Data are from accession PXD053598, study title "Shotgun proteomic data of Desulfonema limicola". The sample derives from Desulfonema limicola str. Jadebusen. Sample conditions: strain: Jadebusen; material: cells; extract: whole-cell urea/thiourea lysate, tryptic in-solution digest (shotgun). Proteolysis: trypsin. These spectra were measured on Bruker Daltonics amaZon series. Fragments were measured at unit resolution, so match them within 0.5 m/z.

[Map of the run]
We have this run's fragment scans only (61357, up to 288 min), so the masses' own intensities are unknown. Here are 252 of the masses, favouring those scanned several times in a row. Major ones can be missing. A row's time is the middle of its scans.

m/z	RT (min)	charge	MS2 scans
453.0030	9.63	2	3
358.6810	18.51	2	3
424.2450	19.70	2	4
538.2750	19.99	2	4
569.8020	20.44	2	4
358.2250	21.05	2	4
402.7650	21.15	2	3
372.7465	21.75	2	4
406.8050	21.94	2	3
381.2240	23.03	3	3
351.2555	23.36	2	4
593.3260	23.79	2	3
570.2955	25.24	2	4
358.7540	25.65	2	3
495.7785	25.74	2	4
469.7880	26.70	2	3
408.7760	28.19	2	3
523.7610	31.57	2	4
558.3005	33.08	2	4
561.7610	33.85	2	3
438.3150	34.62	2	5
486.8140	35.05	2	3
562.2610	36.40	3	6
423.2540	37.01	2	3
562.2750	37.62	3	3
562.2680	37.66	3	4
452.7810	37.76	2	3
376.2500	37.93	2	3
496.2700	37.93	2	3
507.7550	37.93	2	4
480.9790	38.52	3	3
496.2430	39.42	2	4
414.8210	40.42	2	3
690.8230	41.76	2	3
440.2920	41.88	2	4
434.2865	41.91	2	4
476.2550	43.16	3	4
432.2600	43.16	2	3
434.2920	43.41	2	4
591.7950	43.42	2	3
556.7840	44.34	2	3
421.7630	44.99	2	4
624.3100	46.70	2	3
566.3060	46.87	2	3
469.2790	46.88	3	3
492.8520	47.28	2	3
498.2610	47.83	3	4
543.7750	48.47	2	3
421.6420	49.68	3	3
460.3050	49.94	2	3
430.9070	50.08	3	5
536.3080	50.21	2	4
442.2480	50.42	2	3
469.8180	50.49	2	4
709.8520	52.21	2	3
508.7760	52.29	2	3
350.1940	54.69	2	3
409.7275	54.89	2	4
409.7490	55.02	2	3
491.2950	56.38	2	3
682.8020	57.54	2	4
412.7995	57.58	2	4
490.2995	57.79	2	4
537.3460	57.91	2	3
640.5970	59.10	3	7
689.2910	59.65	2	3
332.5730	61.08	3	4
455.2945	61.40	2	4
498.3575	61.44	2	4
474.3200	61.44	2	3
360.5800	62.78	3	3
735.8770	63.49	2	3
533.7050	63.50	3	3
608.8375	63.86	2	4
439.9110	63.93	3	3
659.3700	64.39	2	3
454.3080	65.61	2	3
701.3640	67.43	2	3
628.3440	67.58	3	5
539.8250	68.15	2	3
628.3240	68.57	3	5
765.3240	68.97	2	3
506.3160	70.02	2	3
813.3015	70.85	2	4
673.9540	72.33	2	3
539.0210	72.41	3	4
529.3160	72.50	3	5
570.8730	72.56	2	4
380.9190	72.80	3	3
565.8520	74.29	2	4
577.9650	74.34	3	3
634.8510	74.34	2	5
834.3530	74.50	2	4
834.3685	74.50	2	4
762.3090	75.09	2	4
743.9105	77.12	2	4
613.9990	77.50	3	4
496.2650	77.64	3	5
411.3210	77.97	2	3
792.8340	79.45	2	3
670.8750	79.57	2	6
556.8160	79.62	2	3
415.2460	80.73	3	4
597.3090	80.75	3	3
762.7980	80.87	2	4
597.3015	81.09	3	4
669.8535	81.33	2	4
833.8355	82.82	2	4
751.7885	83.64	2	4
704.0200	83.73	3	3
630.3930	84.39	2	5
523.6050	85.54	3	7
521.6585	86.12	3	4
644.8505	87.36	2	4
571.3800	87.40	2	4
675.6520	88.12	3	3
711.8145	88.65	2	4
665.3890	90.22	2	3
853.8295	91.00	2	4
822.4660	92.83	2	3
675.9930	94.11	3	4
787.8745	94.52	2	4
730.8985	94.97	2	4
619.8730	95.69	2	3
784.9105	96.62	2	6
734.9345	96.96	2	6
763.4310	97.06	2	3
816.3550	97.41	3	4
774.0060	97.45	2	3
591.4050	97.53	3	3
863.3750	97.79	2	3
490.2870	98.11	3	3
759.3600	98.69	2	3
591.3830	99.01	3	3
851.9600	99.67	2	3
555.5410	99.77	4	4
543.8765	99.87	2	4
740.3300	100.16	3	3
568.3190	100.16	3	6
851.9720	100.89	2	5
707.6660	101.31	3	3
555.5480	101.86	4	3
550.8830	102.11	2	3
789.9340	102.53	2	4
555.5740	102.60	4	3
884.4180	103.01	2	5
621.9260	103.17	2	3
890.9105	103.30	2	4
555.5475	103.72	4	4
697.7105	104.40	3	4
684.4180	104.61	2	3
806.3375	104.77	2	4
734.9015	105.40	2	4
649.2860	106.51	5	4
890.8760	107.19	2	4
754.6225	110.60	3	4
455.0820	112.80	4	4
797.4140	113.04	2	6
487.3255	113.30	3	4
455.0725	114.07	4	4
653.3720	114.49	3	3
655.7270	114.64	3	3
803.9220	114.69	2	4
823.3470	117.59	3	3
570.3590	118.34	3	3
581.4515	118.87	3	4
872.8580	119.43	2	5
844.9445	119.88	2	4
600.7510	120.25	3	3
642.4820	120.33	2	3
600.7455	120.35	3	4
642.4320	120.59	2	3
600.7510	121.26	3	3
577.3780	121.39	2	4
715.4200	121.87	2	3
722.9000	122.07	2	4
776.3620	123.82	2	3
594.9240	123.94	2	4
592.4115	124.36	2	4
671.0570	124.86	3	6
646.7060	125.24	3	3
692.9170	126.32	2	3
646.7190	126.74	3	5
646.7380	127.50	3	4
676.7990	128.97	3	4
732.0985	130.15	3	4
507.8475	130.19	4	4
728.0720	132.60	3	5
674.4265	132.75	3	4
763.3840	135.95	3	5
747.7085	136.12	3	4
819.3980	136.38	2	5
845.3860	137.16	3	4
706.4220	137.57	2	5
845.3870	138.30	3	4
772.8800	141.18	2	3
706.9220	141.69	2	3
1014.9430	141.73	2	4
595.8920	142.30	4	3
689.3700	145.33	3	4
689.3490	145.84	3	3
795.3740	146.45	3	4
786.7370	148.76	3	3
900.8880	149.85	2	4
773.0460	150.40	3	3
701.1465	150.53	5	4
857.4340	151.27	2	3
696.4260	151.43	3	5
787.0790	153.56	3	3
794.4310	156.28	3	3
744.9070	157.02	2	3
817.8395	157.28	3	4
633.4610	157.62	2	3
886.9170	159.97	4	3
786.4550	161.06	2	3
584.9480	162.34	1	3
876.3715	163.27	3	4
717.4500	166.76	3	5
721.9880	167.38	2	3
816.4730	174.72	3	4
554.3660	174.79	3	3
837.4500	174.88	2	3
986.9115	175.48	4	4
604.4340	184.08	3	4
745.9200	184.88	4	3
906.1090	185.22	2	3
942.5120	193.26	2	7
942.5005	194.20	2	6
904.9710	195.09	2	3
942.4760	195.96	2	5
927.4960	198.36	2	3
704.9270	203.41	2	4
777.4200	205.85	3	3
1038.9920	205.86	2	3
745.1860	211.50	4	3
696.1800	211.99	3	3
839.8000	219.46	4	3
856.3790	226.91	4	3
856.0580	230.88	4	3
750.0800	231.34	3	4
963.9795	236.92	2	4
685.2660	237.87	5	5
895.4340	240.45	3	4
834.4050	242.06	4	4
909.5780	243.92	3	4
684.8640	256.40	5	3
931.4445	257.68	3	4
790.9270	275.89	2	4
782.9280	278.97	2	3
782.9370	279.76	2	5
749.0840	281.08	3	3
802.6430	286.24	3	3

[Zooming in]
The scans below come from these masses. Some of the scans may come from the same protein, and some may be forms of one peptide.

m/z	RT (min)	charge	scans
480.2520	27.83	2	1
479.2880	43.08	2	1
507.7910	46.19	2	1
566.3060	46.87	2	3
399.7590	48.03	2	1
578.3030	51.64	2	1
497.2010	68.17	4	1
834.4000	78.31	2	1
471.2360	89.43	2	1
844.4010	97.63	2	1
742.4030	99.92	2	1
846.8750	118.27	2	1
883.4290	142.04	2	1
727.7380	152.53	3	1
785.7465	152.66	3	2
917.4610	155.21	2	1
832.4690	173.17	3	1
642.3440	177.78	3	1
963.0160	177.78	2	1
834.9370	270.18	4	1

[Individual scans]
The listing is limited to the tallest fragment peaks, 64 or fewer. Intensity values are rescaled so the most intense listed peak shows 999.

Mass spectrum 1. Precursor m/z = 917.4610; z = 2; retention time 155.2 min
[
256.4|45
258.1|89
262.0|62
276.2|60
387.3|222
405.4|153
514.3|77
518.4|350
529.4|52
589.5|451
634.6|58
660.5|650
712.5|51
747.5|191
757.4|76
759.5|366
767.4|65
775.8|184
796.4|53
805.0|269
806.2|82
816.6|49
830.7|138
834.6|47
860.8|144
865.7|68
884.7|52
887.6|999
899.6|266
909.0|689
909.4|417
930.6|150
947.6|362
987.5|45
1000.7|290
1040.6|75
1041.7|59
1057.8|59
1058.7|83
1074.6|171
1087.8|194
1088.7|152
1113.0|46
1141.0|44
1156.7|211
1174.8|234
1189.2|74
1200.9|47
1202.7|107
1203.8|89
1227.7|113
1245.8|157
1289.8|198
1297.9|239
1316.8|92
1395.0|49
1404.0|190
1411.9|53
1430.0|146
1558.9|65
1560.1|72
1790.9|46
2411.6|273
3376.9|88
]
What it could be:
  LLGFNSDSLGAVAALEEK (confidence 0.99)
Identified fragments:
ion	m/z
a3	256.4
y2	276.2
y3-H2O	387.3
y3	405.4
y4	518.4
y5	589.5
y6	660.5
b7	747.5
y7	759.5
b8-H2O	816.6
y8	830.7
b8	834.6
y17++	860.8
y9	887.6
precursor-H2O++	909.0
b9-NH3	930.6
b9	947.6
b10-NH3	987.5
y10	1000.7
b11-H2O	1057.8
b11-NH3	1058.7
y11	1087.8
y11 isotope	1088.7
b12-H2O	1156.7
b12	1174.8
y12	1202.7
y12 isotope	1203.8
b13-H2O	1227.7
b13	1245.8
y13	1289.8
b14	1316.8
y14	1404.0
b15-H2O	1411.9
b15	1430.0
b16	1558.9
b16 isotope	1560.1

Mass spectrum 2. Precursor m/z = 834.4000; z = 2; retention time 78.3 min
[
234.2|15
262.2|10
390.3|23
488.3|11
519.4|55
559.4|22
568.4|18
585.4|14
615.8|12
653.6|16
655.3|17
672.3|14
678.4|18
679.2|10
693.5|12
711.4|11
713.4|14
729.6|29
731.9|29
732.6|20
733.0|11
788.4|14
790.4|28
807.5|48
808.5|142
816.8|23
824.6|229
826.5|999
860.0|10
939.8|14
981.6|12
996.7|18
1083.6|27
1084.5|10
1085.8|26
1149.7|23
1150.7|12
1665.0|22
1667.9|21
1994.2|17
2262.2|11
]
What it could be:
  AGNENVSGIPPLEQSR (confidence 0.99)
Identified fragments:
ion	m/z
y2	262.2
y3	390.3
y4	519.4
b6-NH3	568.4
b6	585.4
b7-NH3	655.3
y7-H2O	808.5
b9-H2O	824.6
y7	826.5
y10	1083.6
y10 isotope	1084.5
b12	1149.7
b12 isotope	1150.7

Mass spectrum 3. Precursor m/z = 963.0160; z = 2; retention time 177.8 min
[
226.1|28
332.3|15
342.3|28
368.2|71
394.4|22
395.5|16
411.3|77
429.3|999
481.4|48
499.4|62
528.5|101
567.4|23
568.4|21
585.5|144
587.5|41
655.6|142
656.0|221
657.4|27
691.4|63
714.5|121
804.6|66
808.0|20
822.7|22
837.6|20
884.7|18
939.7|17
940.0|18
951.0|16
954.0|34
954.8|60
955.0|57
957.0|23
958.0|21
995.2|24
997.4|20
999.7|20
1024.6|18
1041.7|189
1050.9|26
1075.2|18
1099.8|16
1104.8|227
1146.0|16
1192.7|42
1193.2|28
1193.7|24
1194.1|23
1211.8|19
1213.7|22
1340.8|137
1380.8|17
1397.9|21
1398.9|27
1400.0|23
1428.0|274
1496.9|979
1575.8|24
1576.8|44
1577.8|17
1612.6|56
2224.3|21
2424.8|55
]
What it could be:
  ALC(+57.02)DVVLIDIVEGVPQGK (confidence 0.90)
Identified fragments:
ion	m/z
y3	332.3
y4-H2O	411.3
y4	429.3
y5	528.5
y6-H2O	567.4
y6	585.5
y7	714.5
b8	884.7
precursor-H2O++	954.0
b9	999.7
y10-NH3	1024.6
y10	1041.7
b11	1211.8
b12	1340.8
b13	1397.9
b14	1496.9

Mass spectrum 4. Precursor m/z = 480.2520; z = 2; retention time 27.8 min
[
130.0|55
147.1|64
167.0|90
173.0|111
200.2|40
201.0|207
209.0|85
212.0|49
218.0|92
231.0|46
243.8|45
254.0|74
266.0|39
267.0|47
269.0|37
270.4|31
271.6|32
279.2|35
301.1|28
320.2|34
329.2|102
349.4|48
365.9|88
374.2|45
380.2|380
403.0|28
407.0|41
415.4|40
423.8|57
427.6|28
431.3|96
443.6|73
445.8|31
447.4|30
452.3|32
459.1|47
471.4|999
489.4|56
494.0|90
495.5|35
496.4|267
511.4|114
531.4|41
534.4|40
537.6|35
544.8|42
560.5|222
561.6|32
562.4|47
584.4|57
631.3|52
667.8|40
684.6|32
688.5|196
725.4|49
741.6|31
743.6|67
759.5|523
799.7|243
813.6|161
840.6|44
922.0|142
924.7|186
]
What it could be:
  LSAGAENVAK (confidence 0.98)
Identified fragments:
ion	m/z
y1	147.1
a2	173.0
y2-H2O	200.2
b2	201.0
y2	218.0
b4	329.2
y8++	380.2
y4	431.3
precursor-H2O++	471.4
b6-H2O	511.4
y5	560.5
y5 isotope	561.6
y6	631.3
y7	688.5
b8-NH3	725.4
y8	759.5
b9	813.6

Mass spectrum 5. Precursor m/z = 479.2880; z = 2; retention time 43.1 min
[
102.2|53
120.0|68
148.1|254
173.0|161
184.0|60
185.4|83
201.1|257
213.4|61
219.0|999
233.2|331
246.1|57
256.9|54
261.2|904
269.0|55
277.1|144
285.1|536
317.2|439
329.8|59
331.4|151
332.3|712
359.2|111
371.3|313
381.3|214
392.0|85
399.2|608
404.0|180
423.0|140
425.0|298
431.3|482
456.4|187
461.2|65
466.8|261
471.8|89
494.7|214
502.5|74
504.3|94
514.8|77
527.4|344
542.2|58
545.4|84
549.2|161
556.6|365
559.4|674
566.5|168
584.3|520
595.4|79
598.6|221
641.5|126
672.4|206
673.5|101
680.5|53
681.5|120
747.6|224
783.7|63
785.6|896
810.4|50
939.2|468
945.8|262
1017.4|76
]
What it could be:
  TAILGAGGAAR (confidence 0.99)
Identified fragments:
ion	m/z
b2	173.0
y2	246.1
y3	317.2
a4	371.3
b4-H2O	381.3
b4	399.2
y5	431.3
b5	456.4
y6	502.5
b6	527.4
y7-NH3	542.2
y7	559.4
b7-H2O	566.5
b7	584.3
b8	641.5
y8	672.4
y8 isotope	673.5
y9	785.6

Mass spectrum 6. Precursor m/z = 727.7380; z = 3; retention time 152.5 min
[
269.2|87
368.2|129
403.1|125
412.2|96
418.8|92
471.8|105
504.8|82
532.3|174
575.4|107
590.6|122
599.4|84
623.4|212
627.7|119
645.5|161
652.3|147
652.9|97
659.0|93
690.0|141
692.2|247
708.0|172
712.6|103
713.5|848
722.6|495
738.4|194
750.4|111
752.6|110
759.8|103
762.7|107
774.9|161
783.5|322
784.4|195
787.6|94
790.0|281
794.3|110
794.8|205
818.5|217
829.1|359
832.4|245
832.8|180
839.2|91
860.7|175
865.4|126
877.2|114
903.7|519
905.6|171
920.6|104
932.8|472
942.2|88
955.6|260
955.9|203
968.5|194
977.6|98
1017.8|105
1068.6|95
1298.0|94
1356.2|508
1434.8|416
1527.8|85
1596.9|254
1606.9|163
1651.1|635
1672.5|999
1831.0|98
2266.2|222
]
What it could be: unassigned

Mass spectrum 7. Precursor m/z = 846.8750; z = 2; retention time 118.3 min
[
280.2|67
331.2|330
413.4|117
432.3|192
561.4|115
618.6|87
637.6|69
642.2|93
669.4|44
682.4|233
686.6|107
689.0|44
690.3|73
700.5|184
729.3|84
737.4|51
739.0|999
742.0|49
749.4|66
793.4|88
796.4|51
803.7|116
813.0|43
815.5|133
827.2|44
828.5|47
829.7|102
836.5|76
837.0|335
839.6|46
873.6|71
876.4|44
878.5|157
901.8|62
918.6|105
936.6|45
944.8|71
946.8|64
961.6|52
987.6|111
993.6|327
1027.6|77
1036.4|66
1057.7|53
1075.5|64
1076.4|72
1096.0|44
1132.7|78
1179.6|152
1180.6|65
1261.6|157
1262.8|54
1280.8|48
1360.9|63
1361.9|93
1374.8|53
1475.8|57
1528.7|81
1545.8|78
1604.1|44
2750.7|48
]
What it could be:
  TDPVTWDEMGEITAK (confidence 0.99)
Identified fragments:
ion	m/z
b4	413.4
y4	432.3
y5	561.4
y6	618.6
b6-H2O	682.4
y12++	690.3
b6	700.5
y13++	739.0
y7	749.4
y14++	796.4
b7	815.5
y8	878.5
y9	993.6
b9-H2O	1057.7
b9	1075.5
b10	1132.7
y10	1179.6
y10 isotope	1180.6
b11	1261.6
y11	1280.8
y12-H2O	1361.9
b12	1374.8
b13	1475.8
b14-H2O	1528.7

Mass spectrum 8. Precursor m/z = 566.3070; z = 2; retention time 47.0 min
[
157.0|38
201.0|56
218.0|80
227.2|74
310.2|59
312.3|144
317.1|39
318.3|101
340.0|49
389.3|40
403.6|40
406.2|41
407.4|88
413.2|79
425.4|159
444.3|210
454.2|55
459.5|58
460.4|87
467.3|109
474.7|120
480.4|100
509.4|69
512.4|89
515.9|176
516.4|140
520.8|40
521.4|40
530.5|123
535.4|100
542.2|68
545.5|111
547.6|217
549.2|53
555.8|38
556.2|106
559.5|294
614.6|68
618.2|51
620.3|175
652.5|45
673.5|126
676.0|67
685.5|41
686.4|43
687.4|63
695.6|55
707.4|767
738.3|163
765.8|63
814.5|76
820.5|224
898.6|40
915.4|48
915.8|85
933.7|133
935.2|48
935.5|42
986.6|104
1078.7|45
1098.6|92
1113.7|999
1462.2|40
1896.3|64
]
What it could be:
  TPIISC(+57.02)AAGNK (confidence 0.99)
Identified fragments:
ion	m/z
b3	312.3
y3	318.3
y4	389.3
b4-H2O	407.4
b4	425.4
y5	460.4
y9++	467.3
b5	512.4
y10++	515.9
y6	620.3
y7	707.4
b8	814.5
y8	820.5
y9	933.7

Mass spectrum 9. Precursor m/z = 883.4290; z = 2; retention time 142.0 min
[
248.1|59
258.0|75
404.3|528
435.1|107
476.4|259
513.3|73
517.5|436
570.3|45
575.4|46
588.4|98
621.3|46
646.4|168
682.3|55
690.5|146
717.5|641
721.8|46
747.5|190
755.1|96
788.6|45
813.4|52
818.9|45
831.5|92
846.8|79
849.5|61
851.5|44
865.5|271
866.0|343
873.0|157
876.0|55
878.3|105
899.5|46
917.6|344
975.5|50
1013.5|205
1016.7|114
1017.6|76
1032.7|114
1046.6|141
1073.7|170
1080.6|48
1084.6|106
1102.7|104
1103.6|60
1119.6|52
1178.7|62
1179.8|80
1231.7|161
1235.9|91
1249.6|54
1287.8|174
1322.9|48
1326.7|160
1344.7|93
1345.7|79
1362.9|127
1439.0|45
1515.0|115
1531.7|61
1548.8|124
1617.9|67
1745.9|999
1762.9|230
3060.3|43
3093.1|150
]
What it could be:
  EQADSGFNSIAEIWAK (confidence 0.99)
Identified fragments:
ion	m/z
b2	258.0
y3	404.3
b5-H2O	513.3
y4	517.5
b6-H2O	570.3
b6	588.4
y5	646.4
y6	717.5
y14++	755.1
y15++	818.9
b8-H2O	831.5
b8	849.5
y8-H2O	899.5
y8	917.6
b10-NH3	1032.7
b11-H2O	1102.7
y10	1178.7
b12-H2O	1231.7
y11	1235.9
b12	1249.6
y12	1322.9
b13-H2O	1344.7
b13	1362.9
b14-NH3	1531.7
b14	1548.8

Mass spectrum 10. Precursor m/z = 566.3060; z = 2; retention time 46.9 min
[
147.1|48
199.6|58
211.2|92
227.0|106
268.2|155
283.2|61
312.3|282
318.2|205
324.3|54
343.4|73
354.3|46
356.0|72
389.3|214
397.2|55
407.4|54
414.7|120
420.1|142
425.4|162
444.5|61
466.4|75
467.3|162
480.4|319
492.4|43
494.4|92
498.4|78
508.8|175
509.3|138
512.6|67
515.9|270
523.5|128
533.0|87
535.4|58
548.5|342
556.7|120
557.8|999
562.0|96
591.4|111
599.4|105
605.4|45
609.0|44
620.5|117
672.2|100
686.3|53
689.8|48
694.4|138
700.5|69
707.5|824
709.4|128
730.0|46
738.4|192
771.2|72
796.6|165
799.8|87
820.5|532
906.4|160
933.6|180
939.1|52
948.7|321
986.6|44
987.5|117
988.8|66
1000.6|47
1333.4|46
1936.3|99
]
The same precursor as scan 8 and at about the same time. The peaks in common include scan 8's y3, y4, y6, y7, y8, y9, y9++ and y10++.
What it could be:
  TPIISC(+57.02)AAGNK (confidence 0.99)
Identified fragments:
ion	m/z
y1	147.1
b3	312.3
y3	318.2
y7++	354.3
y4	389.3
a4	397.2
b4-H2O	407.4
b4	425.4
y9++	467.3
b5-H2O	494.4
y10++	515.9
y6	620.5
y7	707.5
b8-H2O	796.6
y8	820.5
y9	933.6

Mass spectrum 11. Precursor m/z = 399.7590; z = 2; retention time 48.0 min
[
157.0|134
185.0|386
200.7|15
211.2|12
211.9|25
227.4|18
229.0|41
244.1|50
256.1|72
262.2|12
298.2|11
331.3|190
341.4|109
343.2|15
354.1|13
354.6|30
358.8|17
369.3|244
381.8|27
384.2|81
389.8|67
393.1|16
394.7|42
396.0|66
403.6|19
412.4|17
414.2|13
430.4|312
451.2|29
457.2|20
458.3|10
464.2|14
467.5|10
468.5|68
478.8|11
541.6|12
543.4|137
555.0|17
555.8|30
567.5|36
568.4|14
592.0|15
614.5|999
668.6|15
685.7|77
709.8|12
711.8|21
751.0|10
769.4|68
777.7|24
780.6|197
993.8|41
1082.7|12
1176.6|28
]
What it could be:
  IAAIVSPK (confidence 0.99)
Identified fragments:
ion	m/z
a2	157.0
b2	185.0
y2	244.1
b3	256.1
y3	331.3
a4	341.4
b4	369.3
y4	430.4
b5	468.5
y5	543.4
y6	614.5
y7	685.7

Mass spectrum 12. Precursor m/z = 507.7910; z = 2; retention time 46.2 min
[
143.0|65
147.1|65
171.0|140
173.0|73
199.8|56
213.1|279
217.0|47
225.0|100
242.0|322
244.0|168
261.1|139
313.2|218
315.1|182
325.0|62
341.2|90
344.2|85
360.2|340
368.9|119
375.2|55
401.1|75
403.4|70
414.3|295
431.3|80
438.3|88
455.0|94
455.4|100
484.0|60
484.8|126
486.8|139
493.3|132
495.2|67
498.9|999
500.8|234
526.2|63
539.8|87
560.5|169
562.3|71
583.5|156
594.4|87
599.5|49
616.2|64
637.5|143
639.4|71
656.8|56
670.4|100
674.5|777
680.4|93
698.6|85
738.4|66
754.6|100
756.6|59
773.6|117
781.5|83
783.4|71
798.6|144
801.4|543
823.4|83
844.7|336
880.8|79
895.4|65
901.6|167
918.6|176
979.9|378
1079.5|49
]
What it could be:
  IGAVNTVVNK (confidence 0.99)
Identified fragments:
ion	m/z
a2	143.0
y1	147.1
b2	171.0
b3	242.0
y2	261.1
a4	313.2
b4	341.2
y3	360.2
b5-NH3	438.3
b5	455.4
precursor-H2O++	498.9
y5	560.5
b7-H2O	637.5
y6	674.5
b8	754.6
y7	773.6
y8	844.7
y9	901.6

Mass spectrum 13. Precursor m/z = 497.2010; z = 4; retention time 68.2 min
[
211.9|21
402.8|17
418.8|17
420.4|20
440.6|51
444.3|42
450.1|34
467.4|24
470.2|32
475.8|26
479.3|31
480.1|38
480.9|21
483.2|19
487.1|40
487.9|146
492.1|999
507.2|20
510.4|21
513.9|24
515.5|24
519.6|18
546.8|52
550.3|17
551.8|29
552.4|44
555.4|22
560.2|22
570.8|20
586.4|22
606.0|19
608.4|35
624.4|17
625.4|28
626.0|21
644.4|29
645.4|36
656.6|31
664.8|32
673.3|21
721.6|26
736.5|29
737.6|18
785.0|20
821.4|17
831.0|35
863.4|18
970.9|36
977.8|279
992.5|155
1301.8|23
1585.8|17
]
What it could be: no confident match

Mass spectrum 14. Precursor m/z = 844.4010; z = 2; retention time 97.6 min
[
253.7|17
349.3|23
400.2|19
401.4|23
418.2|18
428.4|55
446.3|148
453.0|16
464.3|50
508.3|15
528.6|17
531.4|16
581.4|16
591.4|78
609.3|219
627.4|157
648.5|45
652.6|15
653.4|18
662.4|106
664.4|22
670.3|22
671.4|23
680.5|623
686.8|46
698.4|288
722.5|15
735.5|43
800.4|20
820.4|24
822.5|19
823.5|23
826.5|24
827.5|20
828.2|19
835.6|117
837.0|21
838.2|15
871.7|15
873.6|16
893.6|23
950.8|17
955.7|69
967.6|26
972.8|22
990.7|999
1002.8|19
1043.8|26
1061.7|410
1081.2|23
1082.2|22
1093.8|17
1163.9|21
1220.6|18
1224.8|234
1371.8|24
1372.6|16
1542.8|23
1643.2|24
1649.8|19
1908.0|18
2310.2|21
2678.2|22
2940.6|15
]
What it could be:
  TGSAFYAPASSAVEMAK (confidence 0.99)
Identified fragments:
ion	m/z
y3	349.3
b5-H2O	446.3
b5	464.3
b6-H2O	609.3
b6	627.4
y6	648.5
a7	670.3
b7-H2O	680.5
y13++	686.8
b7	698.4
y7	735.5
y8	822.5
precursor-H2O++	835.6
y9	893.6
y10	990.7
y11-H2O	1043.8
y11	1061.7
y12	1224.8
y13	1371.8
y13 isotope	1372.6

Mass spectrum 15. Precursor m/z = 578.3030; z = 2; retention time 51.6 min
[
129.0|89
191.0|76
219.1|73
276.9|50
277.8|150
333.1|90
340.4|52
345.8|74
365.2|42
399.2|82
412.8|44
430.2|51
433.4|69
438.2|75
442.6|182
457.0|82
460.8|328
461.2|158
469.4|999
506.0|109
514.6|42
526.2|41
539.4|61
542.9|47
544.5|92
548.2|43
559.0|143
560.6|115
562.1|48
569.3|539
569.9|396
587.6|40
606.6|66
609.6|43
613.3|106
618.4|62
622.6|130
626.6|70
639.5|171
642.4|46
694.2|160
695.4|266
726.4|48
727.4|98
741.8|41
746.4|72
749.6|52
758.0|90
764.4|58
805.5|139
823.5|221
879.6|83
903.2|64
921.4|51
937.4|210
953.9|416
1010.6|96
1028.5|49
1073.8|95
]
What it could be:
  AFNPIVDHDK (confidence 0.99)
Identified fragments:
ion	m/z
y1-H2O	129.0
b2	219.1
b3	333.1
y3	399.2
b4	430.2
y8++	469.4
b5-NH3	526.2
y9++	542.9
precursor-H2O++	569.3
y5	613.3
b6	642.4
y6	726.4
y7-H2O	805.5
y7	823.5
y8	937.4

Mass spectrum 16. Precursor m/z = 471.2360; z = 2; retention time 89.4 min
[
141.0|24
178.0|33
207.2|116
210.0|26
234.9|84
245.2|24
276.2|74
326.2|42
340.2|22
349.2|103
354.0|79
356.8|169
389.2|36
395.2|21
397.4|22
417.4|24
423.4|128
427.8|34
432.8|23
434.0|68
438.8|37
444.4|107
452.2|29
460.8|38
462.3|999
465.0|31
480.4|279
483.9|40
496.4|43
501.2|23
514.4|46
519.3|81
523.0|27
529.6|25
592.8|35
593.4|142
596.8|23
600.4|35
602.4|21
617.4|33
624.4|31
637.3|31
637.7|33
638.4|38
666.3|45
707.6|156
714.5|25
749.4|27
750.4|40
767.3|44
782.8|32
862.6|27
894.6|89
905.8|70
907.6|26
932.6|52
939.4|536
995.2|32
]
What it could be:
  SFNLGFTR (confidence 0.99)
Identified fragments:
ion	m/z
a2	207.2
b2	234.9
y2	276.2
b3	349.2
y3	423.4
b4-H2O	444.4
y4	480.4
b5	519.3
y5	593.4
a6	638.4
b6	666.3
y6	707.6
b7-H2O	749.4
b7-NH3	750.4
b7	767.3

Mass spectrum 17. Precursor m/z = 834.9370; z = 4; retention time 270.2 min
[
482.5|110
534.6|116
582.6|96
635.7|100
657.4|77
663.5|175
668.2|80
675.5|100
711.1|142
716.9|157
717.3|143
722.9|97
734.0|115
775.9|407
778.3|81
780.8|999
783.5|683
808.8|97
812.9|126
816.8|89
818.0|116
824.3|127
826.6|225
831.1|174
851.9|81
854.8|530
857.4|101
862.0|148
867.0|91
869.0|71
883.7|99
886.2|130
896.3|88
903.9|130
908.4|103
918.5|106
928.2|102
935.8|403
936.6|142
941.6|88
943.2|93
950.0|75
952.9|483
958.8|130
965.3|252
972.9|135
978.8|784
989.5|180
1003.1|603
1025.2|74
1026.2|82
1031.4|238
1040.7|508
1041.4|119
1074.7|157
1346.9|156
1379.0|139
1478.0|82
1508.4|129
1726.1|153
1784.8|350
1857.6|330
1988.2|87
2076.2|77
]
What it could be:
  AFIAMELNVSIENTHAFVLGGHGDTMVPLPR (confidence 0.90)
Identified fragments:
ion	m/z
y4	482.5
b6	663.5
y19-NH3+++	668.2
y13++	675.5
y20+++ or b13++	716.9
y22+++	783.5
y23+++	816.8
y24+++	854.8
y18++ or b27+++	952.9
y27+++	978.8
b9	989.5
y20++	1074.7
b26++	1379.0
b18	1988.2

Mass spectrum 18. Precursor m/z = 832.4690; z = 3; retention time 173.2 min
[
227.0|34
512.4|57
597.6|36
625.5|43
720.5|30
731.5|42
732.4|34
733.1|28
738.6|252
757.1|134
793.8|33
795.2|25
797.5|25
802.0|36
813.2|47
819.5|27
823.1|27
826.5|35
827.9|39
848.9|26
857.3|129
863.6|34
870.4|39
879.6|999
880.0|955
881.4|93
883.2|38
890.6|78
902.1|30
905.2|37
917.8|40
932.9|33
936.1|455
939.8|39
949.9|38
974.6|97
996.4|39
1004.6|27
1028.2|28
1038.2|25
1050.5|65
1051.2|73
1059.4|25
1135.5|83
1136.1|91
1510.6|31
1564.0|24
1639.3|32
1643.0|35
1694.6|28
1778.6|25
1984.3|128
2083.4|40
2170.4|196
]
What it could be:
  ILVADLLPEDDIQKPVLAEYIK (confidence 0.90)
Identified fragments:
ion	m/z
b5	512.4
a6	597.6
b6	625.5
b7-H2O	720.5
b7	738.6
y20+++	757.1
y21+++	795.2
y15++	879.6
y16++	936.1
b19-H2O++	1028.2
y20++	1135.5
b14	1564.0
y17	1984.3
y19	2170.4

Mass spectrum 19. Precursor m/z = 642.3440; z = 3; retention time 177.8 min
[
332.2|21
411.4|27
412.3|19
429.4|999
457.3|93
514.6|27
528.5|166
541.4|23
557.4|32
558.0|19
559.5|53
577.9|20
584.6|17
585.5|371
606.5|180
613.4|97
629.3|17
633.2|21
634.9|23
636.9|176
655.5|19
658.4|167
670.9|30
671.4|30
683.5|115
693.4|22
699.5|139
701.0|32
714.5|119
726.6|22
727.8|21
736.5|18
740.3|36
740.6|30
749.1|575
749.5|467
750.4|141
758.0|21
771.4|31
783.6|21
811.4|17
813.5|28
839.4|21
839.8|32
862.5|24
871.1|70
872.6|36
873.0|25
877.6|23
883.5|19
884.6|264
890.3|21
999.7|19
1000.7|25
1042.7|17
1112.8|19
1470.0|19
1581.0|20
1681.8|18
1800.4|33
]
The same neutral mass as scan 3, in a different charge state and at about the same time. Recurring here: that scan's b8, b9, y3, y4, y5, y6 and y7.
What it could be:
  ALC(+57.02)DVVLIDIVEGVPQGK (confidence 0.99)
Identified fragments:
ion	m/z
y3	332.2
y4-H2O	411.4
y4	429.4
y5	528.5
b5-H2O	541.4
b5	559.5
y11++	577.9
y6	585.5
b11++	606.5
b6	658.4
b12++	670.9
b13++	699.5
y7	714.5
b14-H2O++	740.3
b14++	749.1
b7	771.4
y8	813.5
y16++	871.1
b8	884.6
b17++	890.3
b9	999.7
b10	1112.8
y15	1581.0

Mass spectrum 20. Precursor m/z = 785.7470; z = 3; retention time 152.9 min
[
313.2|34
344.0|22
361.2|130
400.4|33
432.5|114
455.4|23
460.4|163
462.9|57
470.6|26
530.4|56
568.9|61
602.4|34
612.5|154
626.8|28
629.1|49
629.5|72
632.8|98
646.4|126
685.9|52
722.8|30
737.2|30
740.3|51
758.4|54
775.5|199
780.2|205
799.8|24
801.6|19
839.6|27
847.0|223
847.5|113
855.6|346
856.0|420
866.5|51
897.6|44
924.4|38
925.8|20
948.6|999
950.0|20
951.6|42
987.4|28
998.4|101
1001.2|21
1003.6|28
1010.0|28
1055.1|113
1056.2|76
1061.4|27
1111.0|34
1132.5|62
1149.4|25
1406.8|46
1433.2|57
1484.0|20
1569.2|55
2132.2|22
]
What it could be:
  FVNVWEPLFSPDGSHVAAQVR (confidence 0.99)
Identified fragments:
ion	m/z
b3	361.2
y4-H2O	455.4
b4	460.4
y9++	462.9
y11++	568.9
y12++	612.5
y17+++	632.8
b5	646.4
y13++	685.9
b6-NH3	758.4
b6	775.5
y16++	855.6
b16-H2O++	897.6
y9	924.4
y17++	948.6
y18++	998.4
y19++	1055.1
b9	1132.5
y14	1484.0

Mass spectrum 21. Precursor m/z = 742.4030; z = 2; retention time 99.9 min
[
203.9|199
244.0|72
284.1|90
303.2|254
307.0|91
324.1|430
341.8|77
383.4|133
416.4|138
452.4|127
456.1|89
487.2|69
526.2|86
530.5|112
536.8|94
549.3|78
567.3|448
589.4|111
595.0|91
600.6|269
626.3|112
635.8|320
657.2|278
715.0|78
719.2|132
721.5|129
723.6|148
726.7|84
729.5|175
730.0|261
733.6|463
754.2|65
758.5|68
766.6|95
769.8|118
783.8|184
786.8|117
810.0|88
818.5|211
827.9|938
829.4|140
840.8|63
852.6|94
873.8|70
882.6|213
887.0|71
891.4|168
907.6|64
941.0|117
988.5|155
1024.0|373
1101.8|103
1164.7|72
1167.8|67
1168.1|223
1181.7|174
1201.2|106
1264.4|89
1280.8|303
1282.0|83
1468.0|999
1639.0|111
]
What it could be:
  AVLVLDDNNNIVGK (confidence 0.99)
Identified fragments:
ion	m/z
y3	303.2
b4	383.4
y4	416.4
y5	530.5
precursor-H2O++	733.6
y7	758.5
y9	988.5
y10	1101.8
b11-NH3	1164.7
b11	1181.7
b12	1280.8

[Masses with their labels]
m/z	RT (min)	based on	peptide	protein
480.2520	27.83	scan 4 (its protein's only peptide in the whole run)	LSAGAENVAK	SH3 domain-containing protein (A0A975GFH0) (rests on one peptide)
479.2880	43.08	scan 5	TAILGAGGAAR	aroE2
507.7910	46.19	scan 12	IGAVNTVVNK	aroE2
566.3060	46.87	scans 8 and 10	TPIISC(+57.02)AAGNK	Leucine-binding domain-containing protein (A0A975GGK8)
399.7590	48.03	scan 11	IAAIVSPK	tmcD
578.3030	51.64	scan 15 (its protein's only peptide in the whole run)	AFNPIVDHDK	4Fe-4S cluster protein (A0A975B3P3) (rests on one peptide)
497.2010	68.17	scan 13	unlabelled	-
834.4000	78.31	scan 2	AGNENVSGIPPLEQSR	Uncharacterized protein (A0A975GGF0)
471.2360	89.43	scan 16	SFNLGFTR	CBS domain-containing protein (A0A975BAG5)
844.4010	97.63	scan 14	TGSAFYAPASSAVEMAK	mdh
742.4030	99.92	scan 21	AVLVLDDNNNIVGK	CBS domain-containing protein (A0A975BAG5)
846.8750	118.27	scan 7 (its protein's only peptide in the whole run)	TDPVTWDEMGEITAK	ugpB (rests on one peptide)
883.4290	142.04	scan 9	EQADSGFNSIAEIWAK	Uncharacterized protein (A0A975GGF0)
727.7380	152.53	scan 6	unlabelled	-
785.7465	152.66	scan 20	FVNVWEPLFSPDGSHVAAQVR	tmcD
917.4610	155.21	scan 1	LLGFNSDSLGAVAALEEK	aroE2
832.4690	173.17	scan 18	ILVADLLPEDDIQKPVLAEYIK	Leucine-binding domain-containing protein (A0A975GGK8)
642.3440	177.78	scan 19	ALC(+57.02)DVVLIDIVEGVPQGK	mdh
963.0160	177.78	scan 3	ALC(+57.02)DVVLIDIVEGVPQGK	mdh
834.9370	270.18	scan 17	AFIAMELNVSIENTHAFVLGGHGDTMVPLPR	mdh

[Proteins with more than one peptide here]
- Scans 1, 5 and 12: 3 peptides of Shikimate dehydrogenase (NADP(+)) (aroE2, A0A975BAB5). These scans cover residues 86-95, 99-116 and 124-134 of its 273 residues.
- Scans 2 and 9: 2 peptides of Uncharacterized protein (dnl_24960, A0A975GGF0). These scans cover residues 9-40 of its 152 residues.
- Scans 3, 14, 17 and 19: 3 peptides of Malate dehydrogenase (mdh, A0A975B9P4). These scans cover residues 25-42, 154-184 and 222-238 of its 310 residues.
- Scans 8, 10 and 18: 2 peptides of Leucine-binding domain-containing protein (dnl_27490, A0A975GGK8). These scans cover residues 122-132 and 277-298 of its 382 residues.
- Scans 11 and 20: 2 peptides of Tmc redox complex, Uncharacterized protein (tmcD, A0A975GJ51). These scans cover residues 148-168 and 241-248 of its 384 residues.
- Scans 16 and 21: 2 peptides of CBS domain-containing protein (dnl_40200, A0A975BAG5). These scans cover residues 48-61 and 85-92 of its 186 residues.